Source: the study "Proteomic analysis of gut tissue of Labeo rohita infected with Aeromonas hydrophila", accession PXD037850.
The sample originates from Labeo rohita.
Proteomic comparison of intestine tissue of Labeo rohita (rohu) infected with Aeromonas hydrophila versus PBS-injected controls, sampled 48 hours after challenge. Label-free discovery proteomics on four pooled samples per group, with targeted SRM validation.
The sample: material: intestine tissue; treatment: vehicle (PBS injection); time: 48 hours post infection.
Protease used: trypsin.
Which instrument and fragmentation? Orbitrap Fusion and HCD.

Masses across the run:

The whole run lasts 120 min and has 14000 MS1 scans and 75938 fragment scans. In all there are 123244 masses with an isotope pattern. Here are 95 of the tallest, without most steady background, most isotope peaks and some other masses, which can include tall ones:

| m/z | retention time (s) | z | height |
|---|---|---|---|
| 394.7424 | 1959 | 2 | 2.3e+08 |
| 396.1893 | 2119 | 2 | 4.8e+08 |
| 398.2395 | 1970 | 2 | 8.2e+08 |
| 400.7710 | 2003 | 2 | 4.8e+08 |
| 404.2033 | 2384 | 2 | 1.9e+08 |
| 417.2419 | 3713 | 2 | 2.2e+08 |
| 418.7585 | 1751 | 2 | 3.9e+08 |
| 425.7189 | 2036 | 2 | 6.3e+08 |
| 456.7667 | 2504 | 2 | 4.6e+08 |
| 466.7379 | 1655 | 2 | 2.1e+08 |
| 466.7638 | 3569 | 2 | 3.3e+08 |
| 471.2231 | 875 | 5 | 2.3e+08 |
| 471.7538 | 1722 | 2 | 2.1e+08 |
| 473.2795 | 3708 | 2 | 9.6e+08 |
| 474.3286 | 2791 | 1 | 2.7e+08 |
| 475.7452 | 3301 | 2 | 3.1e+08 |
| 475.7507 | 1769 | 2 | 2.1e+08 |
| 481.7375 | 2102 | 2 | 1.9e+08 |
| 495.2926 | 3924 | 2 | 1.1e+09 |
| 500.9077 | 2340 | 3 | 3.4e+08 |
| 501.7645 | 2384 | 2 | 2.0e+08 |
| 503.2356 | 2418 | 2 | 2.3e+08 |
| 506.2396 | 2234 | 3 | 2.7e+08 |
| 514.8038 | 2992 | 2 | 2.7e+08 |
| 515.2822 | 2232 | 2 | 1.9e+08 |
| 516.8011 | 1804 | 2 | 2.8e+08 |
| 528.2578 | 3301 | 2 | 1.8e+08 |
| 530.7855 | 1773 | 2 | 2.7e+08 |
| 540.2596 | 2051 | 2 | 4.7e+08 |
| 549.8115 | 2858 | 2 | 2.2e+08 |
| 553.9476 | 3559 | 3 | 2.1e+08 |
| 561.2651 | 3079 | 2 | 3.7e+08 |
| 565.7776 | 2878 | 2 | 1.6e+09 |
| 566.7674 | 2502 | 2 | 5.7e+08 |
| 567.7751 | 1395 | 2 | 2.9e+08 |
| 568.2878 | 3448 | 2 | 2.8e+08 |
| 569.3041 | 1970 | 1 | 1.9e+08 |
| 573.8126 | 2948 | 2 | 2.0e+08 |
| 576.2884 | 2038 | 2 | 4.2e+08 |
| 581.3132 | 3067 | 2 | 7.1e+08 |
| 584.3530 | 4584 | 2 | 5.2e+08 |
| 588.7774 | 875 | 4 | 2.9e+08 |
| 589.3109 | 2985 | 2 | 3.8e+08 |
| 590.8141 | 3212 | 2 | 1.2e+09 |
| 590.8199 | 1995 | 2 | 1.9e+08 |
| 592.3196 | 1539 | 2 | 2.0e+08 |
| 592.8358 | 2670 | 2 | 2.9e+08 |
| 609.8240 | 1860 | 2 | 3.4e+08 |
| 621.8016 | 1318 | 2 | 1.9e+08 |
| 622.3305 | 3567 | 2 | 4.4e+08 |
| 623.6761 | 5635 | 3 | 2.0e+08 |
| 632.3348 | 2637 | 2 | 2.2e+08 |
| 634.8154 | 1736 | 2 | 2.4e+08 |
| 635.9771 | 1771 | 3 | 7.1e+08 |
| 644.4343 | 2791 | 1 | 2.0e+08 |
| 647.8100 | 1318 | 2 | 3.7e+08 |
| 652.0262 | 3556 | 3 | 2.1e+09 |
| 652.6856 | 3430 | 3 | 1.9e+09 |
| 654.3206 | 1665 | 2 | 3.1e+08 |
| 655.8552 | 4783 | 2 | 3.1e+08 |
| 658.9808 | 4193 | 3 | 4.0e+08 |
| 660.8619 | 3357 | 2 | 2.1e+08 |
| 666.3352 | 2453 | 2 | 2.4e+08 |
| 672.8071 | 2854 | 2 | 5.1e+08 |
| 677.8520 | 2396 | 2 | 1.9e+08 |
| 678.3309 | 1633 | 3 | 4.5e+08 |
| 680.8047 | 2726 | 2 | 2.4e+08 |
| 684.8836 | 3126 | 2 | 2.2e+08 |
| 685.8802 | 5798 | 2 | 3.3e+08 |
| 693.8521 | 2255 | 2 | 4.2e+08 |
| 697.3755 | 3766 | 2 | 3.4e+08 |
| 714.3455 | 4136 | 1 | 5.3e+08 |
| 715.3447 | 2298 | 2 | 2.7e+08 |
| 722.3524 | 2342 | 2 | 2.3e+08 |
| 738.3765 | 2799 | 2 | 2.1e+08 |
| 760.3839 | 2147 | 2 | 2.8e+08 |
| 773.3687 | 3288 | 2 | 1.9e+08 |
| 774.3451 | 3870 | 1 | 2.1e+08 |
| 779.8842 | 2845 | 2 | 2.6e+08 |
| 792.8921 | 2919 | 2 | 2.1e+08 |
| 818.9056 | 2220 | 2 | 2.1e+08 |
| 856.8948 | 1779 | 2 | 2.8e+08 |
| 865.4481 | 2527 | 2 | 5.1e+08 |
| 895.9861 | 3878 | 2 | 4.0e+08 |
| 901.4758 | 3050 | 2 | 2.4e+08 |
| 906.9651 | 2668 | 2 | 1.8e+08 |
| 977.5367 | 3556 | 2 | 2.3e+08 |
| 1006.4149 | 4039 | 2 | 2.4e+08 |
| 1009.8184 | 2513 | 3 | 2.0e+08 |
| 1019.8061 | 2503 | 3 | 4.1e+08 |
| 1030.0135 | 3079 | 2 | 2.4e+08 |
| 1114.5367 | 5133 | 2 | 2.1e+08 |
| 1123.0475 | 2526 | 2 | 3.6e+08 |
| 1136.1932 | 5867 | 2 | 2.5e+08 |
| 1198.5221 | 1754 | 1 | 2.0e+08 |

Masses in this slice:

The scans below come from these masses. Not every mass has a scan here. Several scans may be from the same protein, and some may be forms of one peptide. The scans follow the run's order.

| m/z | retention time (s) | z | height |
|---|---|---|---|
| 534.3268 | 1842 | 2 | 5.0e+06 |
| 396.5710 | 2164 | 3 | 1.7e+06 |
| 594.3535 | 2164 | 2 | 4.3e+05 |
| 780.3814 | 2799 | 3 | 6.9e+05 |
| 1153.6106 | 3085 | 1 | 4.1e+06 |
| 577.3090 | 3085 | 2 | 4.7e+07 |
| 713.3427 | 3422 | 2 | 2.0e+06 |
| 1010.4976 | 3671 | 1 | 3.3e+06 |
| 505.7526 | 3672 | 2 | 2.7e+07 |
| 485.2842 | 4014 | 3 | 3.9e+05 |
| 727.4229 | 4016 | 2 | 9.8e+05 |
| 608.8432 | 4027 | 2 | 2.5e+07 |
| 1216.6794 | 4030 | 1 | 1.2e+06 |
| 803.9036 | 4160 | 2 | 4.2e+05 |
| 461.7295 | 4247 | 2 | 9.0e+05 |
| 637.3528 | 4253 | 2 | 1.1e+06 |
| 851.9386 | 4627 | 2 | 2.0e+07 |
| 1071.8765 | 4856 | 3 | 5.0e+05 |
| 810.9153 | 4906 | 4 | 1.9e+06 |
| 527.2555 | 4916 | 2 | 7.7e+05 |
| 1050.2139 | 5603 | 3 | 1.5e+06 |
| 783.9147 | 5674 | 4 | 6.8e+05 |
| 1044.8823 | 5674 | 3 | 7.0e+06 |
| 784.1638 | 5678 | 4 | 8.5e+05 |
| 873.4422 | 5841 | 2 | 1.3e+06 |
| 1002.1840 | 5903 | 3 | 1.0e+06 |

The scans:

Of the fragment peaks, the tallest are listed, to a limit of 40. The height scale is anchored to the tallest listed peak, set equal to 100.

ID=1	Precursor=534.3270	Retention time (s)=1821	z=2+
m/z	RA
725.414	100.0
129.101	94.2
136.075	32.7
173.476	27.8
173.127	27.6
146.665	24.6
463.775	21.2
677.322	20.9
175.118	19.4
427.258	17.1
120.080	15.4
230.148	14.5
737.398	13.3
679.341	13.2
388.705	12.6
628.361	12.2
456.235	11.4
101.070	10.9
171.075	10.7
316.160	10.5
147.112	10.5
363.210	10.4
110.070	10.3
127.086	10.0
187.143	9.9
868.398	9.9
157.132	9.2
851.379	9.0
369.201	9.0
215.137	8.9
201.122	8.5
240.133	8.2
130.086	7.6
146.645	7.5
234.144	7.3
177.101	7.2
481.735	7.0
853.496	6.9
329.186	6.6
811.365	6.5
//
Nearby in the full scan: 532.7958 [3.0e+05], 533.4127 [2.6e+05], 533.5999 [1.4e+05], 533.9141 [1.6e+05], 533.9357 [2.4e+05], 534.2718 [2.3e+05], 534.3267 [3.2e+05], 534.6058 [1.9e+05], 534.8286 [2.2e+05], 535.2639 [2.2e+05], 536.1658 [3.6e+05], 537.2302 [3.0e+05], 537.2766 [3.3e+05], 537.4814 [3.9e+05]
Fragment annotation:
725.414,y7
129.101,y1-H2O
427.258,y8 2+
628.361,y6
147.112,y1
363.210,y7 2+
187.143,a2
215.137,b2
130.086,y1-NH3
234.144,y2
ID: LTKPPSPLSK
Reliability: secure, 99%
Source protein: Lumican (ROHU_026584, A0A498ML95)

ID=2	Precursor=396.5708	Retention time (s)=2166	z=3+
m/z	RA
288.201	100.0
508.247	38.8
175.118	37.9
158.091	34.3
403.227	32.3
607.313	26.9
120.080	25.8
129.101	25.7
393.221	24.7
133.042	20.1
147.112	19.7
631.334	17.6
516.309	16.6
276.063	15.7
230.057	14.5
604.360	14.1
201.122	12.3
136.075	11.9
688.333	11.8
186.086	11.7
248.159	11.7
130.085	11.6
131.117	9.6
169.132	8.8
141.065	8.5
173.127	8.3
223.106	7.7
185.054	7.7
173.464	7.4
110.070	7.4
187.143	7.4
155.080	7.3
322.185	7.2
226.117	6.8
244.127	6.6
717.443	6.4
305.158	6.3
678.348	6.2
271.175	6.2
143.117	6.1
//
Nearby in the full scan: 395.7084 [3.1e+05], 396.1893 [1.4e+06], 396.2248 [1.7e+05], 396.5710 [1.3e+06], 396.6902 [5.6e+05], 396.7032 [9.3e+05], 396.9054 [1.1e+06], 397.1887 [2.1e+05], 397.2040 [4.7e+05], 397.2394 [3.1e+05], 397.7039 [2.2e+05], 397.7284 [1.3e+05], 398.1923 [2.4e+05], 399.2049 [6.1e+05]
Fragment annotation:
129.101,y1-H2O
147.112,y1
604.360,y5
248.159,y2
130.085,y1-NH3
717.443,y6
ID: IQAGTIDKLTK
Reliability: probable, 90%
Source protein: Lumican (ROHU_026584, A0A498ML95)

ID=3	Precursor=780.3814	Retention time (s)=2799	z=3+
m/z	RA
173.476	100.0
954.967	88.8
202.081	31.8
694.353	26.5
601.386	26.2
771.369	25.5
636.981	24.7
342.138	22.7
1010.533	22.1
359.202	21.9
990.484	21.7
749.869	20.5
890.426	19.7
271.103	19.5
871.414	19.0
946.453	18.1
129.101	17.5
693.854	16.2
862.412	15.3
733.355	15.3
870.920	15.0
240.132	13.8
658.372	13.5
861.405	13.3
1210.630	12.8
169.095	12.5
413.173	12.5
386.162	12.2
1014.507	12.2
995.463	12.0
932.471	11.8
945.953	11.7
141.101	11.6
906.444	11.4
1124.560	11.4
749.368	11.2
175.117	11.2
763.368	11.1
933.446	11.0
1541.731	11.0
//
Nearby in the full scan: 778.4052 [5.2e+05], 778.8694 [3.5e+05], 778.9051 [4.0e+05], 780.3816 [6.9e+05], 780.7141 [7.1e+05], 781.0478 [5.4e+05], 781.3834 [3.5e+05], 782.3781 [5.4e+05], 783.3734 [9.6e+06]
Fragment annotation:
954.967,y18 2+
202.081,b2
771.369,y14 2+
342.138,b4-H2O
1010.533,y9
359.202,y3
990.484,y19 2+
271.103,b3-H2O
871.414,y16 2+ iso1
946.453,y18-NH3 2+
862.412,y16-NH3 2+
870.920,y16 2+
240.132,internal-AAP
658.372,y6
1210.630,y11
169.095,internal-AP
413.173,b5-H2O
945.953,y18-H2O 2+
141.101,internal-AP-CO
906.444,y17 2+
175.117,y1
1541.731,y14
ID: SNSAAPAAQTDDSINTHSLVSPR
Reliability: probable, 90%
Source protein: Fermitin family-like protein (ROHU_005573, A0A498N227)

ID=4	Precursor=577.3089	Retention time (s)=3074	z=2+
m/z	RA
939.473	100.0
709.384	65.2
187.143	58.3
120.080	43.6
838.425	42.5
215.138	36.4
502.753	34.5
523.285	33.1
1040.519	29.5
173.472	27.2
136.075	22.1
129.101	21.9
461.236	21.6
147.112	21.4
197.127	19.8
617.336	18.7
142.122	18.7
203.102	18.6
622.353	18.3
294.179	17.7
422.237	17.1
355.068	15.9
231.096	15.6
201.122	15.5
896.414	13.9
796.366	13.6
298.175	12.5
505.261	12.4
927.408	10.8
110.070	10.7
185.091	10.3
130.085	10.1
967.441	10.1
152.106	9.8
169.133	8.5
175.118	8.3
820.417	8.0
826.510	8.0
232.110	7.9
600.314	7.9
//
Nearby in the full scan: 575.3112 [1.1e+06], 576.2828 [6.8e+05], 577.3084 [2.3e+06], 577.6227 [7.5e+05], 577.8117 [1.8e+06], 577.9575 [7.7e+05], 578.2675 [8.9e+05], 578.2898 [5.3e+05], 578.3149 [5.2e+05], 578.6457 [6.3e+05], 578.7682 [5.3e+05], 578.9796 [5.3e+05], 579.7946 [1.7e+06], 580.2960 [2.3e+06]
Fragment annotation:
939.473,y9
709.384,y7
187.143,a2
120.080,Imm-F
838.425,y8
215.138,b2
523.285,y5
1040.519,y10
129.101,y1-H2O
461.236,y9-H2O 2+
147.112,y1
197.127,b2-H2O
203.102,internal-TT
622.353,y6
294.179,y2
422.237,y4
231.096,internal-TE
201.122,internal-VT
298.175,b3-H2O
185.091,internal-TT-H2O
130.085,y1-NH3
820.417,y8-H2O
ID: LTTESVTGAFK
Reliability: secure, 99%
Source protein: Lumican (ROHU_026584, A0A498ML95)

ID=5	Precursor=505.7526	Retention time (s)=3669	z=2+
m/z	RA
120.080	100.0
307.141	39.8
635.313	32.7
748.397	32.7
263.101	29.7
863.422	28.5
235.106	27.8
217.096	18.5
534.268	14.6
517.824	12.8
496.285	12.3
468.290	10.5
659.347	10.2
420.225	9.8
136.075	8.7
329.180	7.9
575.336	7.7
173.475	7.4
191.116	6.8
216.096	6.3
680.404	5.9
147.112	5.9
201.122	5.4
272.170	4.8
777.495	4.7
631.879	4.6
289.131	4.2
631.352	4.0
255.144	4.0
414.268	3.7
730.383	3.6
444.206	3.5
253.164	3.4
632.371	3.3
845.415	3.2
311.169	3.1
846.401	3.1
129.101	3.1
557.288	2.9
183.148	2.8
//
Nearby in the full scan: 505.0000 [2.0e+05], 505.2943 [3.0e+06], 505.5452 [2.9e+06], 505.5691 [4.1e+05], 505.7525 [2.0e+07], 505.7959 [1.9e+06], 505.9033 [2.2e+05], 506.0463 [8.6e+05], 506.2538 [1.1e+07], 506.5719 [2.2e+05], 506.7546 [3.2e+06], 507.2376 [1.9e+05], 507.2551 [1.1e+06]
Fragment annotation:
120.080,Imm-F
307.141,y2
635.313,y5
748.397,y6
263.101,b2
863.422,y7
235.106,a2
534.268,y4
420.225,y3
329.180,internal-LTN
216.096,internal-TN
147.112,y1
289.131,y2-H2O
730.383,y6-H2O
444.206,internal-DLTN
845.415,y7-H2O
311.169,internal-LTN-H2O
846.401,y7-NH3
129.101,y1-H2O
ID: FDLTNIC[+57.0215]K
Reliability: secure, 99%
Source protein: Lumican (ROHU_026584, A0A498ML95)
Likely also present: LRPEYPIDTRPVIPVPR, charge 4, m/z 505.29; its peaks: y2 272.170, y4 468.290, b4 496.285, b5 659.347, y7 777.495

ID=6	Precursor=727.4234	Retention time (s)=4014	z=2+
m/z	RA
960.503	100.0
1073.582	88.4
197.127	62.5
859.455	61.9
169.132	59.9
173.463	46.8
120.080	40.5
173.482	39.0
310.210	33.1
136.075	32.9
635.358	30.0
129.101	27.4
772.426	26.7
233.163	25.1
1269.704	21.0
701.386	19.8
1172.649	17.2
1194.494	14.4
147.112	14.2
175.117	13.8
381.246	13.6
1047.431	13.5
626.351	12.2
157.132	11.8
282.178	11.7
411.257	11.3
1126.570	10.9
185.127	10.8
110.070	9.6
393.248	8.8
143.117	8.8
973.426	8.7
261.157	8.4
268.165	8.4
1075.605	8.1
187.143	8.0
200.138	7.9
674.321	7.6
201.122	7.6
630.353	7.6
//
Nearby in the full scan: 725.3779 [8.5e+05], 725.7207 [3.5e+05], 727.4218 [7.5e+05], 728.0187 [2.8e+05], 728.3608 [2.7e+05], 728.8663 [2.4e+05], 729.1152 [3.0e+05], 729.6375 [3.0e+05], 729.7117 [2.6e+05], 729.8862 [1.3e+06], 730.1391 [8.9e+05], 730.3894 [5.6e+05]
Fragment annotation:
960.503,y9
1073.582,y10
197.127,internal-PV
859.455,y8
169.132,internal-PV-CO
310.210,internal-PVL
635.358,y12 2+
772.426,y7
1269.704,y12
701.386,y6
1172.649,y11
175.117,y1
381.246,b4
626.351,y12-H2O 2+
157.132,a2
282.178,b3
411.257,internal-PVLT
185.127,b2
268.165,internal-APV
630.353,y5
ID: IAPVLTSAAQVVER
Reliability: secure, 99%
Source protein: Bifunctional coenzyme A synthase (ROHU_035847, A0A498L3R0)

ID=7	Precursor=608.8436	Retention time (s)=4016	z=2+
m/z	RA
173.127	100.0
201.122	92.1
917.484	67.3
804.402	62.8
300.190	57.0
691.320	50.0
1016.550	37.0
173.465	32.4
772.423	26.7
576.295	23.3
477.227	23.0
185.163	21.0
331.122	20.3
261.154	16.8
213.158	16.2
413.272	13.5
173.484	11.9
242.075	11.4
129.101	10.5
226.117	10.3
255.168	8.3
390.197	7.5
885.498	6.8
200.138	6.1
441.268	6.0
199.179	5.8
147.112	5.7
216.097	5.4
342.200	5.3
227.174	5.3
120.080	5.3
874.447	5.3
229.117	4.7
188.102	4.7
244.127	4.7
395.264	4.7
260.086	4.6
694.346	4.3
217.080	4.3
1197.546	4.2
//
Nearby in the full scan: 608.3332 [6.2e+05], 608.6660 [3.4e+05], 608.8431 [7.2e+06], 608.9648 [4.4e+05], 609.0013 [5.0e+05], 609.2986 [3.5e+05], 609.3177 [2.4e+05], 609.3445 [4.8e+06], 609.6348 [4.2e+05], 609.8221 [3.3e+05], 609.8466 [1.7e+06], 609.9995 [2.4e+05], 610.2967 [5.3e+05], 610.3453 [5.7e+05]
Fragment annotation:
173.127,a2
201.122,b2
917.484,y8
804.402,y7
300.190,b3
691.320,y6
1016.550,y9
576.295,y5
477.227,y4
185.163,internal-LV-CO
331.122,internal-SEN
261.154,y2
213.158,internal-LV
413.272,b4
129.101,y1-H2O
390.197,y3
441.268,internal-VLLD
199.179,internal-LL-CO
147.112,y1
342.200,internal-LLD
227.174,internal-LL
229.117,internal-LD
244.127,y2-NH3
395.264,b4-H2O
217.080,internal-SE
ID: SLVLLDVSENK
Reliability: secure, 99%
Source protein: Lumican (ROHU_026584, A0A498ML95)

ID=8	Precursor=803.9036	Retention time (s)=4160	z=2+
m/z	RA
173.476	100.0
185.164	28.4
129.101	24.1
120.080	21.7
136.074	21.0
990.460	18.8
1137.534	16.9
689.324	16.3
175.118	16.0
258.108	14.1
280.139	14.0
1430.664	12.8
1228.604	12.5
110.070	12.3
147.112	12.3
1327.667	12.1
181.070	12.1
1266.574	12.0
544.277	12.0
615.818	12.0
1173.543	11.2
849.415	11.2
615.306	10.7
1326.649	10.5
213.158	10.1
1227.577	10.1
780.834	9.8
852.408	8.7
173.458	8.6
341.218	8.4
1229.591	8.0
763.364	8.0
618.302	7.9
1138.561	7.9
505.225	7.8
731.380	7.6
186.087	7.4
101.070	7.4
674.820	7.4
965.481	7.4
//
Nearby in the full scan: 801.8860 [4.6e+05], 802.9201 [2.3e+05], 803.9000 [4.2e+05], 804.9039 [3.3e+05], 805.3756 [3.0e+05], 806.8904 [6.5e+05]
Fragment annotation:
185.164,a2
129.101,y1-H2O
120.080,Imm-F
990.460,y9
1137.534,y10
689.324,y12-NH3 2+
147.112,y1
1327.667,b12-H2O
1266.574,y11
213.158,b2
341.218,b3
618.302,y5
505.225,y4
731.380,y6
101.070,Imm-Q
ID: VIQEFGSDILNEDK
Reliability: secure, 99%
Source protein: Bifunctional coenzyme A synthase (ROHU_035847, A0A498L3R0)

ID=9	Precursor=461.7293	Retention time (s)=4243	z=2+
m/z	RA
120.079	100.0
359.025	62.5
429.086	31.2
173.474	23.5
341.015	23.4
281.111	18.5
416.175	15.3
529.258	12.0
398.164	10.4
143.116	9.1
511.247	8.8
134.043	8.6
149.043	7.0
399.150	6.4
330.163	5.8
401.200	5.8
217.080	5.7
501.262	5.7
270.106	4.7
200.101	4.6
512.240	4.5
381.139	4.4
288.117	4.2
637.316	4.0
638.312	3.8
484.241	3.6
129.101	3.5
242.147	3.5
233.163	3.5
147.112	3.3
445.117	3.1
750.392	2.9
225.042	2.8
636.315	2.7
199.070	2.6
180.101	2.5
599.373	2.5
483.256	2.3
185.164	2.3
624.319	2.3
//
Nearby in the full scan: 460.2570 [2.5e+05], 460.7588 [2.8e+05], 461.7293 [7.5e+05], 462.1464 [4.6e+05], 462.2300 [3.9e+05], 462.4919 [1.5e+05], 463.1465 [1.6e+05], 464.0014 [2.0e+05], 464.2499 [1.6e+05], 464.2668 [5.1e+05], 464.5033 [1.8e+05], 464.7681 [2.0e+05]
Fragment annotation:
120.079,Imm-F
281.111,y2
416.175,b4
529.258,b5
398.164,b4-H2O
511.247,b5-H2O
134.043,y1
399.150,b4-NH3
330.163,internal-SEI
401.200,internal-ASEI
217.080,internal-SE
501.262,a5
270.106,b3-NH3
200.101,b2
288.117,internal-ASE
636.315,y5
199.070,internal-SE-H2O
ID: QASEIIFD
Reliability: secure, 99%
Source protein: Lumican (ROHU_026584, A0A498ML95)

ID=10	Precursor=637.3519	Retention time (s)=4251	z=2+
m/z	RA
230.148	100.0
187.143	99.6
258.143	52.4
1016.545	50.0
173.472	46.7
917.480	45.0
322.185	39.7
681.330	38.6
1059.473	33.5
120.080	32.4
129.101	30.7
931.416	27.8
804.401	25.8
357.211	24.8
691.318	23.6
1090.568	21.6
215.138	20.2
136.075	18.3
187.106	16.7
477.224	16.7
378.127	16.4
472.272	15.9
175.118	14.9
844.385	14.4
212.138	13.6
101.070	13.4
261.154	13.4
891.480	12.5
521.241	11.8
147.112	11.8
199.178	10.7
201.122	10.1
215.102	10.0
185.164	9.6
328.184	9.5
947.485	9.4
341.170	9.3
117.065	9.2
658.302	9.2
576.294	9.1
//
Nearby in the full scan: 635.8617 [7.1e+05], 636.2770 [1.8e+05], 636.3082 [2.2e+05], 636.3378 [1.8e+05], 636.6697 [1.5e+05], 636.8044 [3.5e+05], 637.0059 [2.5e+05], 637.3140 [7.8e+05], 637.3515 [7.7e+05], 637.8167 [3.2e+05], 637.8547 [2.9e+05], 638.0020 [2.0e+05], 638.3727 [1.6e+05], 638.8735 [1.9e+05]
Relative to scan 7, this peptide measures about 57.02 Da heavier. Recurring here: scan 7's y1, y2, y4, y5, y6, y7, y8 and y9. Moved by the same mass: that scan's b2 to 258.143, b3 to 357.211.
Fragment annotation:
230.148,a2
258.143,b2
1016.545,y9
917.480,y8
129.101,y1-H2O
804.401,y7
357.211,b3
691.318,y6
477.224,y4
261.154,y2
147.112,y1
328.184,internal-LDV
117.065,a1
576.294,y5
ID: [+57.0215]-SLVLLDVSENK
Reliability: uncertain, 55%
Source protein: Lumican (ROHU_026584, A0A498ML95), if the peptide is right

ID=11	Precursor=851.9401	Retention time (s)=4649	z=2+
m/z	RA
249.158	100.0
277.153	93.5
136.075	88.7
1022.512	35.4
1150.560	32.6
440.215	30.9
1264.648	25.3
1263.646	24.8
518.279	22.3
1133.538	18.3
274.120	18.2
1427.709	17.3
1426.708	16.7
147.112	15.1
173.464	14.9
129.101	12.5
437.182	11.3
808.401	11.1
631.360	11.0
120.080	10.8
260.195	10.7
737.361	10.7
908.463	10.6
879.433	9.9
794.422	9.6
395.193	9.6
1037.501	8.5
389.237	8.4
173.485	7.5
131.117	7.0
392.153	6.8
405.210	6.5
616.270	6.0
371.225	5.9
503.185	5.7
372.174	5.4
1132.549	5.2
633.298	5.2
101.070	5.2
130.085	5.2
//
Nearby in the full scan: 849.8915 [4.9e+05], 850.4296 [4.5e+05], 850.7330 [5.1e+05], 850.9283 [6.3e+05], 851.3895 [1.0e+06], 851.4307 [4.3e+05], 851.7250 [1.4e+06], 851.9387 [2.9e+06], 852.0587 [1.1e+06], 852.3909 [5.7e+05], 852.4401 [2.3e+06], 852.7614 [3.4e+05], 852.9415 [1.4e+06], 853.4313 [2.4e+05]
Fragment annotation:
249.158,a2
277.153,b2
136.075,Imm-Y
1022.512,y8
1150.560,y9
440.215,b3
1264.648,y10 iso1
1263.646,y10
518.279,y4
1133.538,y9-NH3
1427.709,y11 iso1
1426.708,y11
147.112,y1
129.101,y1-H2O
631.360,y5
260.195,y2
908.463,y7
794.422,y6
389.237,y3
392.153,internal-NNY
405.210,internal-YLQ
371.225,y3-H2O
372.174,internal-IEE
1132.549,y9-H2O
101.070,Imm-Q
130.085,y1-NH3
ID: YLYLQNNYIEEIK
Reliability: secure, 99%
Source protein: Lumican (ROHU_026584, A0A498ML95)

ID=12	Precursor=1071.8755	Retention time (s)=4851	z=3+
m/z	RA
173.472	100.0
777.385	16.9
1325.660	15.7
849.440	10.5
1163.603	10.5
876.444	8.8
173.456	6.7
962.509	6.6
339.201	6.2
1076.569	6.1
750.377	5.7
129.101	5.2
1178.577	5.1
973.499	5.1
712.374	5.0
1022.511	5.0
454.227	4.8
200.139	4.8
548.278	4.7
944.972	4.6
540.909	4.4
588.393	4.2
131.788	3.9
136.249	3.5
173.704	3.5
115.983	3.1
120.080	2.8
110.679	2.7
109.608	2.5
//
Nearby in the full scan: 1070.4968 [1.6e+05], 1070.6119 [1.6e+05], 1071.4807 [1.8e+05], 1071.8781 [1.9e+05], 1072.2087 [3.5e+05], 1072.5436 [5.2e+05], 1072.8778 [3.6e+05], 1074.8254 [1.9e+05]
Fragment annotation:
777.385,y6
1325.660,b12
849.440,b8
1163.603,y10
876.444,y7
962.509,b9
339.201,internal-PIQ
1076.569,y9
750.377,b7
129.101,y1-H2O
1178.577,b11
454.227,internal-PIQD
548.278,y4
944.972,y17 2+
120.080,Imm-F
ID: LSHSPEVVLTDFPIQDSGQSSLVTQC[+57.0215]LQK
Reliability: probable, 90%
Source protein: Bifunctional coenzyme A synthase (ROHU_035847, A0A498L3R0)

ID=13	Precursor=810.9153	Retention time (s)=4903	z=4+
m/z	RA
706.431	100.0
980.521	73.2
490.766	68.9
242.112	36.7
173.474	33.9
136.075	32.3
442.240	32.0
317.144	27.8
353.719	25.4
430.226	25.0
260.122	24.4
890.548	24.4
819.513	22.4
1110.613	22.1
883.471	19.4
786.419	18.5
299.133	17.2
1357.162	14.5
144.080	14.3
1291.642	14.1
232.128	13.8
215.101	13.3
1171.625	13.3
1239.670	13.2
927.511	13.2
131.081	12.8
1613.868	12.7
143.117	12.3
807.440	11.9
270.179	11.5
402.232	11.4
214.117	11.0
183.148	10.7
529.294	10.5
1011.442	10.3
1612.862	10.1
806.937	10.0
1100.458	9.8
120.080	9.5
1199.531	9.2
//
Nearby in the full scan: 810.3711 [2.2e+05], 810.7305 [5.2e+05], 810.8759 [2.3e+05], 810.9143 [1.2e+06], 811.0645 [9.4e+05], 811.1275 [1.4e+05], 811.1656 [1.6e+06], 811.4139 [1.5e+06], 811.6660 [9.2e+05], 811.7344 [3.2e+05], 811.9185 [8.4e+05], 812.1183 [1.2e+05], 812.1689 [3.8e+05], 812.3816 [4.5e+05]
Fragment annotation: nothing assigned
ID: none found

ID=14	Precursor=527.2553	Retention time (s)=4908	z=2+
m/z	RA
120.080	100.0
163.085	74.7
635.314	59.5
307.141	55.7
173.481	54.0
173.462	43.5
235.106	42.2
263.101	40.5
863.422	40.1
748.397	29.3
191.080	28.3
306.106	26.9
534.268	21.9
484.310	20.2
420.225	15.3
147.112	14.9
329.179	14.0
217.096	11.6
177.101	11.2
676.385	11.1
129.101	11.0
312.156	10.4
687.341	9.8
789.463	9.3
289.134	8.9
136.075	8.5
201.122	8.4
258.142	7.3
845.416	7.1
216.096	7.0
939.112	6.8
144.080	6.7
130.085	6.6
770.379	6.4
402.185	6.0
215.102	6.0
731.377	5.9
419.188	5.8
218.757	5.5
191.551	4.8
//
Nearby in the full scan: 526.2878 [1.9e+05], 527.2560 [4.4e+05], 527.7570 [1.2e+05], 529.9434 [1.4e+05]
Relative to scan 5, this peptide measures about 43.01 Da heavier. Shared peaks include scan 5's y1, y2, y3, y4, y5, y6 and y7. Shifted by that mass: that scan's b2 to 306.106.
Fragment annotation:
120.080,Imm-F
163.085,a1
635.314,y5
307.141,y2
863.422,y7
748.397,y6
191.080,b1
306.106,b2
534.268,y4
420.225,y3
147.112,y1
329.179,internal-LTN
129.101,y1-H2O
845.416,y7-H2O
216.096,internal-TN
130.085,y1-NH3
731.377,y6-NH3
419.188,b3
ID: [+43.0058]-FDLTNIC[+57.0215]K
Reliability: probable, 90%
Source protein: Lumican (ROHU_026584, A0A498ML95)

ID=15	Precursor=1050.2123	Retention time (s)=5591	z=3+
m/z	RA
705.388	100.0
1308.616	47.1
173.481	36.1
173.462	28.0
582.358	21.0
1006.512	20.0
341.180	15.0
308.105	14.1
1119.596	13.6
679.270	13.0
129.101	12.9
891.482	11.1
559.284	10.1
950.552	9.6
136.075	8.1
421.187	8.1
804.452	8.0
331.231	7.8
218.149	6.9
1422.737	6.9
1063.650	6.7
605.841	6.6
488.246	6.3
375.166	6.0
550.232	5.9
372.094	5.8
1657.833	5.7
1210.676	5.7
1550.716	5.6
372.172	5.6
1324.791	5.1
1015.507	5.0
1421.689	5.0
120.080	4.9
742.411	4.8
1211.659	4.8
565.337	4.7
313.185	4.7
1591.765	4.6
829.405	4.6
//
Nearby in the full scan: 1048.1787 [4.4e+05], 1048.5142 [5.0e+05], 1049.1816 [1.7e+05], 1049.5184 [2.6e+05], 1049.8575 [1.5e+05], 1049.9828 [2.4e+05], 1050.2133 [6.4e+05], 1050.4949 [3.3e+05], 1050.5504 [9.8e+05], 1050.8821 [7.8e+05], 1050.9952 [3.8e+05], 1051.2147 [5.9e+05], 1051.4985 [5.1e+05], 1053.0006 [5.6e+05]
Fragment annotation:
705.388,y7
582.358,b6
1006.512,y10
341.180,internal-PSGV
1119.596,y11
129.101,y1-H2O
891.482,y9
559.284,internal-PGGYLA
950.552,b10
136.075,Imm-Y
804.452,y8
331.231,y3
218.149,y2
1063.650,b11
605.841,b12 2+
488.246,internal-PGGYL
375.166,internal-PGGY
1210.676,b12
1015.507,b19 2+
565.337,b6-NH3
1591.765,y15
ID: KLPSGVPASLLM[+15.9949]LYADNNEIDSVPGGYLAK
Reliability: probable, 90%
Source protein: Lumican (ROHU_026584, A0A498ML95)
Likely also present: C[+57.0215]FIEEIPDETMIIGNYR, charge 2, m/z 1050.49; its peaks: b2 308.105, b3 421.187, b4 550.232, b5 679.270, y11 1308.616, y12 1421.689

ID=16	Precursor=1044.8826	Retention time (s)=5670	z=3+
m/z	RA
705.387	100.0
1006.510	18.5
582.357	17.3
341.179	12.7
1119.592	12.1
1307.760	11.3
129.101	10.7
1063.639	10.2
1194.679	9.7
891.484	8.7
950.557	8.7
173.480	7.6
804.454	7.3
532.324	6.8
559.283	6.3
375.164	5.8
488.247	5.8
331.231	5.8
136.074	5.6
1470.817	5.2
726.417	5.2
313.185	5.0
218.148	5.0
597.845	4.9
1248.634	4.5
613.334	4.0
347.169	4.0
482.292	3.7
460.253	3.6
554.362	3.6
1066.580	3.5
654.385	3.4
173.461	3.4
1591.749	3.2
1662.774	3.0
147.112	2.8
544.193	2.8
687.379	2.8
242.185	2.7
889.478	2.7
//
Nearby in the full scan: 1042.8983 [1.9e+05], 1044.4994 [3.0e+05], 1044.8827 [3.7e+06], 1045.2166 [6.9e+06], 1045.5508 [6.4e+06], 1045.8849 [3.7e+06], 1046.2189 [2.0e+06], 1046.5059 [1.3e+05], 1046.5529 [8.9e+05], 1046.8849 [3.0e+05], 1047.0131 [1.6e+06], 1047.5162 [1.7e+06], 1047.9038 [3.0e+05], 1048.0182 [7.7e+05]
Compared with scan 15, this peptide measures about 15.99 Da lighter. Recurring here: scan 15's y2, y3, y7, y8, y9, y10, y11 and y15. Shifted by that mass, divided by the ion's charge: scan 15's b12 to 1194.679, b12 2+ to 597.845.
Fragment annotation:
705.387,y7
1006.510,y10
582.357,b6
341.179,internal-PSGV
1119.592,y11
1307.760,b13
129.101,y1-H2O
1063.639,b11
1194.679,b12
891.484,y9
950.557,b10
804.454,y8
532.324,b11 2+
559.283,internal-PGGYLA
375.164,internal-PGGY
488.247,internal-PGGYL
331.231,y3
136.074,Imm-Y
1470.817,b14
218.148,y2
597.845,b12 2+
1248.634,y12
613.334,internal-PASLLM
482.292,internal-PASLL
554.362,a6
654.385,b13 2+
1591.749,y15
1662.774,y16
147.112,y1
242.185,b2
ID: KLPSGVPASLLMLYADNNEIDSVPGGYLAK
Reliability: secure, 99%
Source protein: Lumican (ROHU_026584, A0A498ML95)

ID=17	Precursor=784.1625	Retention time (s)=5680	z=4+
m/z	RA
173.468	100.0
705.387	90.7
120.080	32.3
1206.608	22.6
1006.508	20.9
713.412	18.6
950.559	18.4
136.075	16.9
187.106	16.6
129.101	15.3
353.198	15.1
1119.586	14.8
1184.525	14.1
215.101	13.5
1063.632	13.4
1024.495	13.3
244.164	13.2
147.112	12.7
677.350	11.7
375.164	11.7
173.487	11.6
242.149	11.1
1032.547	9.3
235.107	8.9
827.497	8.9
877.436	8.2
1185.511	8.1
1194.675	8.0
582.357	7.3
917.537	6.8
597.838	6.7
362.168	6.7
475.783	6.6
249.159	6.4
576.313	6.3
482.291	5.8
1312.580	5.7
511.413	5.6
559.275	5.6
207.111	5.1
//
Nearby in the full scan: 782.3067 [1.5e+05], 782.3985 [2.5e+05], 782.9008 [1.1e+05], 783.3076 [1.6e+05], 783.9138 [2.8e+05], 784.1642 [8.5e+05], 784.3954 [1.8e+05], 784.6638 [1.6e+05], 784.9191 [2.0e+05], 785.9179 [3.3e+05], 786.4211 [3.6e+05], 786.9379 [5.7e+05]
Fragment annotation:
705.387,y7
1006.508,y10
950.559,b10
136.075,Imm-Y
129.101,y1-H2O
353.198,y7 2+
1119.586,y11
1063.632,b11
147.112,y1
375.164,internal-PGGY
242.149,b5 2+
1194.675,b12
582.357,b6
597.838,b12 2+
475.783,b10 2+
482.291,internal-PASLL
ID: KLPSGVPASLLMLYADNNEIDSVPGGYLAK with an M+1 precursor
Reliability: favoured, 80%
Lower-ranked matches: KLPSGVPASLLMLYADN[+0.9840]NEIDSVPGGYLAK (outside chance, 5%)
Source protein: Lumican (ROHU_026584, A0A498ML95)

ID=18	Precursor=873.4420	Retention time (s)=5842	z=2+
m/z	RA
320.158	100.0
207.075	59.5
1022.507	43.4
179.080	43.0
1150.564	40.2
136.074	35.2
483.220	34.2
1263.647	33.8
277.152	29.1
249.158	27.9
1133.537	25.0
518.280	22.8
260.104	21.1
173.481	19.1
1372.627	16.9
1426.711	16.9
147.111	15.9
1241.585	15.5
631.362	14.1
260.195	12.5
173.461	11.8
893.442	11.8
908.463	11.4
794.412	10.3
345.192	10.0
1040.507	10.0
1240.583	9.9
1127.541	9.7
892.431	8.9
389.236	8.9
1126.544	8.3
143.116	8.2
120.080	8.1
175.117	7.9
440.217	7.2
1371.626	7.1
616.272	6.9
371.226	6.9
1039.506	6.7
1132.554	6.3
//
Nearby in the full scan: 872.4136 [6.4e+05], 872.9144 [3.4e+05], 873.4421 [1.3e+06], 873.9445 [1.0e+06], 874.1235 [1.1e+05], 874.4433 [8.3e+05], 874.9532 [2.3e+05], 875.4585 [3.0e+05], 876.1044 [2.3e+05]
Relative to scan 11, the neutral mass is about 43.00 Da heavier. Recurring here: scan 11's y3, y4, y5, y7, y8, y9, y10 and y11. Moved by the same mass: scan 11's b2 to 320.158, b3 to 483.220.
Fragment annotation:
320.158,b2
207.075,b1
1022.507,y8
179.080,a1
1150.564,y9
136.074,Imm-Y
483.220,b3
1263.647,y10
277.152,internal-LY
249.158,internal-LY-CO
1133.537,y9-NH3
518.280,y4
1426.711,y11
147.111,y1
631.362,y5
260.195,y2
908.463,y7
389.236,y3
371.226,y3-H2O
1132.554,y9-H2O
ID: [+43.0058]-YLYLQNNYIEEIK
Reliability: probable, 85%
Source protein: Lumican (ROHU_026584, A0A498ML95)

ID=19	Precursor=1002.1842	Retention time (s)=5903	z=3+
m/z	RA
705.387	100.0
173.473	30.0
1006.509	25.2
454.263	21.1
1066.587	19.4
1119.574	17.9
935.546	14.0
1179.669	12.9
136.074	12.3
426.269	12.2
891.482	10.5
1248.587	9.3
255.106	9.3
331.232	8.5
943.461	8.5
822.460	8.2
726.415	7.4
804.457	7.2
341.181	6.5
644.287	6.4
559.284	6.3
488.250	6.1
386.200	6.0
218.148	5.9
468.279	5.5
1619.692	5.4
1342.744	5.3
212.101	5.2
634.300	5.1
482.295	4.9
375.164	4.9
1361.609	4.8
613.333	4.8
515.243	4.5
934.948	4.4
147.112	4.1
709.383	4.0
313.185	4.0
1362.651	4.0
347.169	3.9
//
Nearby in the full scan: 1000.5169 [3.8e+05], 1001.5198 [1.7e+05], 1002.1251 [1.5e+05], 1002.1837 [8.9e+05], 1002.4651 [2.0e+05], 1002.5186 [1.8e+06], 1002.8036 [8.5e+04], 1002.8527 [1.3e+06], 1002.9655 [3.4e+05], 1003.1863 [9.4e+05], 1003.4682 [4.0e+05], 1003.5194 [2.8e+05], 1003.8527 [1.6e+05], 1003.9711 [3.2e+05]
Compared with scan 16, this peptide measures about 128.10 Da lighter. Shared peaks include scan 16's y1, y2, y3, y7, y8, y9 and y10. Moved by the same mass: scan 16's b6 to 454.263 (b5 here), b10 to 822.460 (b9 here), b11 to 935.546 (b10 here), b12 to 1066.587 (b11 here), b13 to 1179.669 (b12 here).
Fragment annotation:
705.387,y7
1006.509,y10
454.263,b5
1066.587,b11
935.546,b10
1179.669,b12
136.074,Imm-Y
426.269,a5
891.482,y9
331.232,y3
822.460,b9
804.457,y8
341.181,internal-PSGV
559.284,internal-PGGYLA
218.148,y2
1342.744,b13
212.101,internal-PGG
482.295,internal-PASLL
375.164,internal-PGGY
613.333,internal-PASLLM
147.112,y1
709.383,b8
ID: LPSGVPASLLMLYADNNEIDSVPGGYLAK
Reliability: secure, 99%
Source protein: Lumican (ROHU_026584, A0A498ML95)

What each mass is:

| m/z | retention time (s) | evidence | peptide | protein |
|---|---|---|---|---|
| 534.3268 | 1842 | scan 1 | LTKPPSPLSK | Lumican (A0A498ML95) |
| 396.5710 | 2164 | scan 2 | IQAGTIDKLTK | Lumican (A0A498ML95) |
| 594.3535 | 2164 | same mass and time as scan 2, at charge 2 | IQAGTIDKLTK | Lumican (A0A498ML95) |
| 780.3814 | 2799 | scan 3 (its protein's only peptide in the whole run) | SNSAAPAAQTDDSINTHSLVSPR | Fermitin family-like protein (A0A498N227) (rests on one peptide) |
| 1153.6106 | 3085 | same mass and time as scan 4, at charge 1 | LTTESVTGAFK | Lumican (A0A498ML95) |
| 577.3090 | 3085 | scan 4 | LTTESVTGAFK | Lumican (A0A498ML95) |
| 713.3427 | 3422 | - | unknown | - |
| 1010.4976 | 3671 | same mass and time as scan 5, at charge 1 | FDLTNIC[+57.0215]K | Lumican (A0A498ML95) |
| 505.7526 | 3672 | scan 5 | FDLTNIC[+57.0215]K | Lumican (A0A498ML95) |
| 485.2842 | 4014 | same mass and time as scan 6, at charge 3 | IAPVLTSAAQVVER | Bifunctional coenzyme A synthase (A0A498L3R0) |
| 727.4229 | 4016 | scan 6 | IAPVLTSAAQVVER | Bifunctional coenzyme A synthase (A0A498L3R0) |
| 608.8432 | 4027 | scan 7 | SLVLLDVSENK | Lumican (A0A498ML95) |
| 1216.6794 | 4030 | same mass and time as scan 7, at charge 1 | SLVLLDVSENK | Lumican (A0A498ML95) |
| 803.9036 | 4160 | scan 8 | VIQEFGSDILNEDK | Bifunctional coenzyme A synthase (A0A498L3R0) |
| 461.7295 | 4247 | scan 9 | QASEIIFD | Lumican (A0A498ML95) |
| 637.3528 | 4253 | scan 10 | [+57.0215]-SLVLLDVSENK (uncertain) | Lumican (A0A498ML95), if the peptide is right |
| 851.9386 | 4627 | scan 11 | YLYLQNNYIEEIK | Lumican (A0A498ML95) |
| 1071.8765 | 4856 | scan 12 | LSHSPEVVLTDFPIQDSGQSSLVTQC[+57.0215]LQK | Bifunctional coenzyme A synthase (A0A498L3R0) |
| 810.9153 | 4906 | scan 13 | unknown | - |
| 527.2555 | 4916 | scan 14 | [+43.0058]-FDLTNIC[+57.0215]K | Lumican (A0A498ML95) |
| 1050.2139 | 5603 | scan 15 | KLPSGVPASLLM[+15.9949]LYADNNEIDSVPGGYLAK | Lumican (A0A498ML95) |
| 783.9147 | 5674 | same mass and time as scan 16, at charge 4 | KLPSGVPASLLMLYADNNEIDSVPGGYLAK | Lumican (A0A498ML95) |
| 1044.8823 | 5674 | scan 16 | KLPSGVPASLLMLYADNNEIDSVPGGYLAK | Lumican (A0A498ML95) |
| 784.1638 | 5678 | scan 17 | KLPSGVPASLLMLYADNNEIDSVPGGYLAK with an M+1 precursor (uncertain) | Lumican (A0A498ML95) |
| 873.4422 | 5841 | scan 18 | [+43.0058]-YLYLQNNYIEEIK | Lumican (A0A498ML95) |
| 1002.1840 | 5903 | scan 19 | LPSGVPASLLMLYADNNEIDSVPGGYLAK | Lumican (A0A498ML95) |

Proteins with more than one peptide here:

- Scans 1, 2, 4, 5, 7, 9, 11, 14, 15, 16, 17, 18 and 19: 9 peptides of Lumican (ROHU_026584, A0A498ML95). These scans cover residues 74-86, 111-121, 132-141, 177-187, 191-201, 204-233, 295-302 and 337-344 of its 344 residues. Scan 10 may belong here too.
- Scans 6, 8 and 12: 3 peptides of Bifunctional coenzyme A synthase (ROHU_035847, A0A498L3R0). These scans cover residues 22-35, 111-139 and 397-410 of its 558 residues.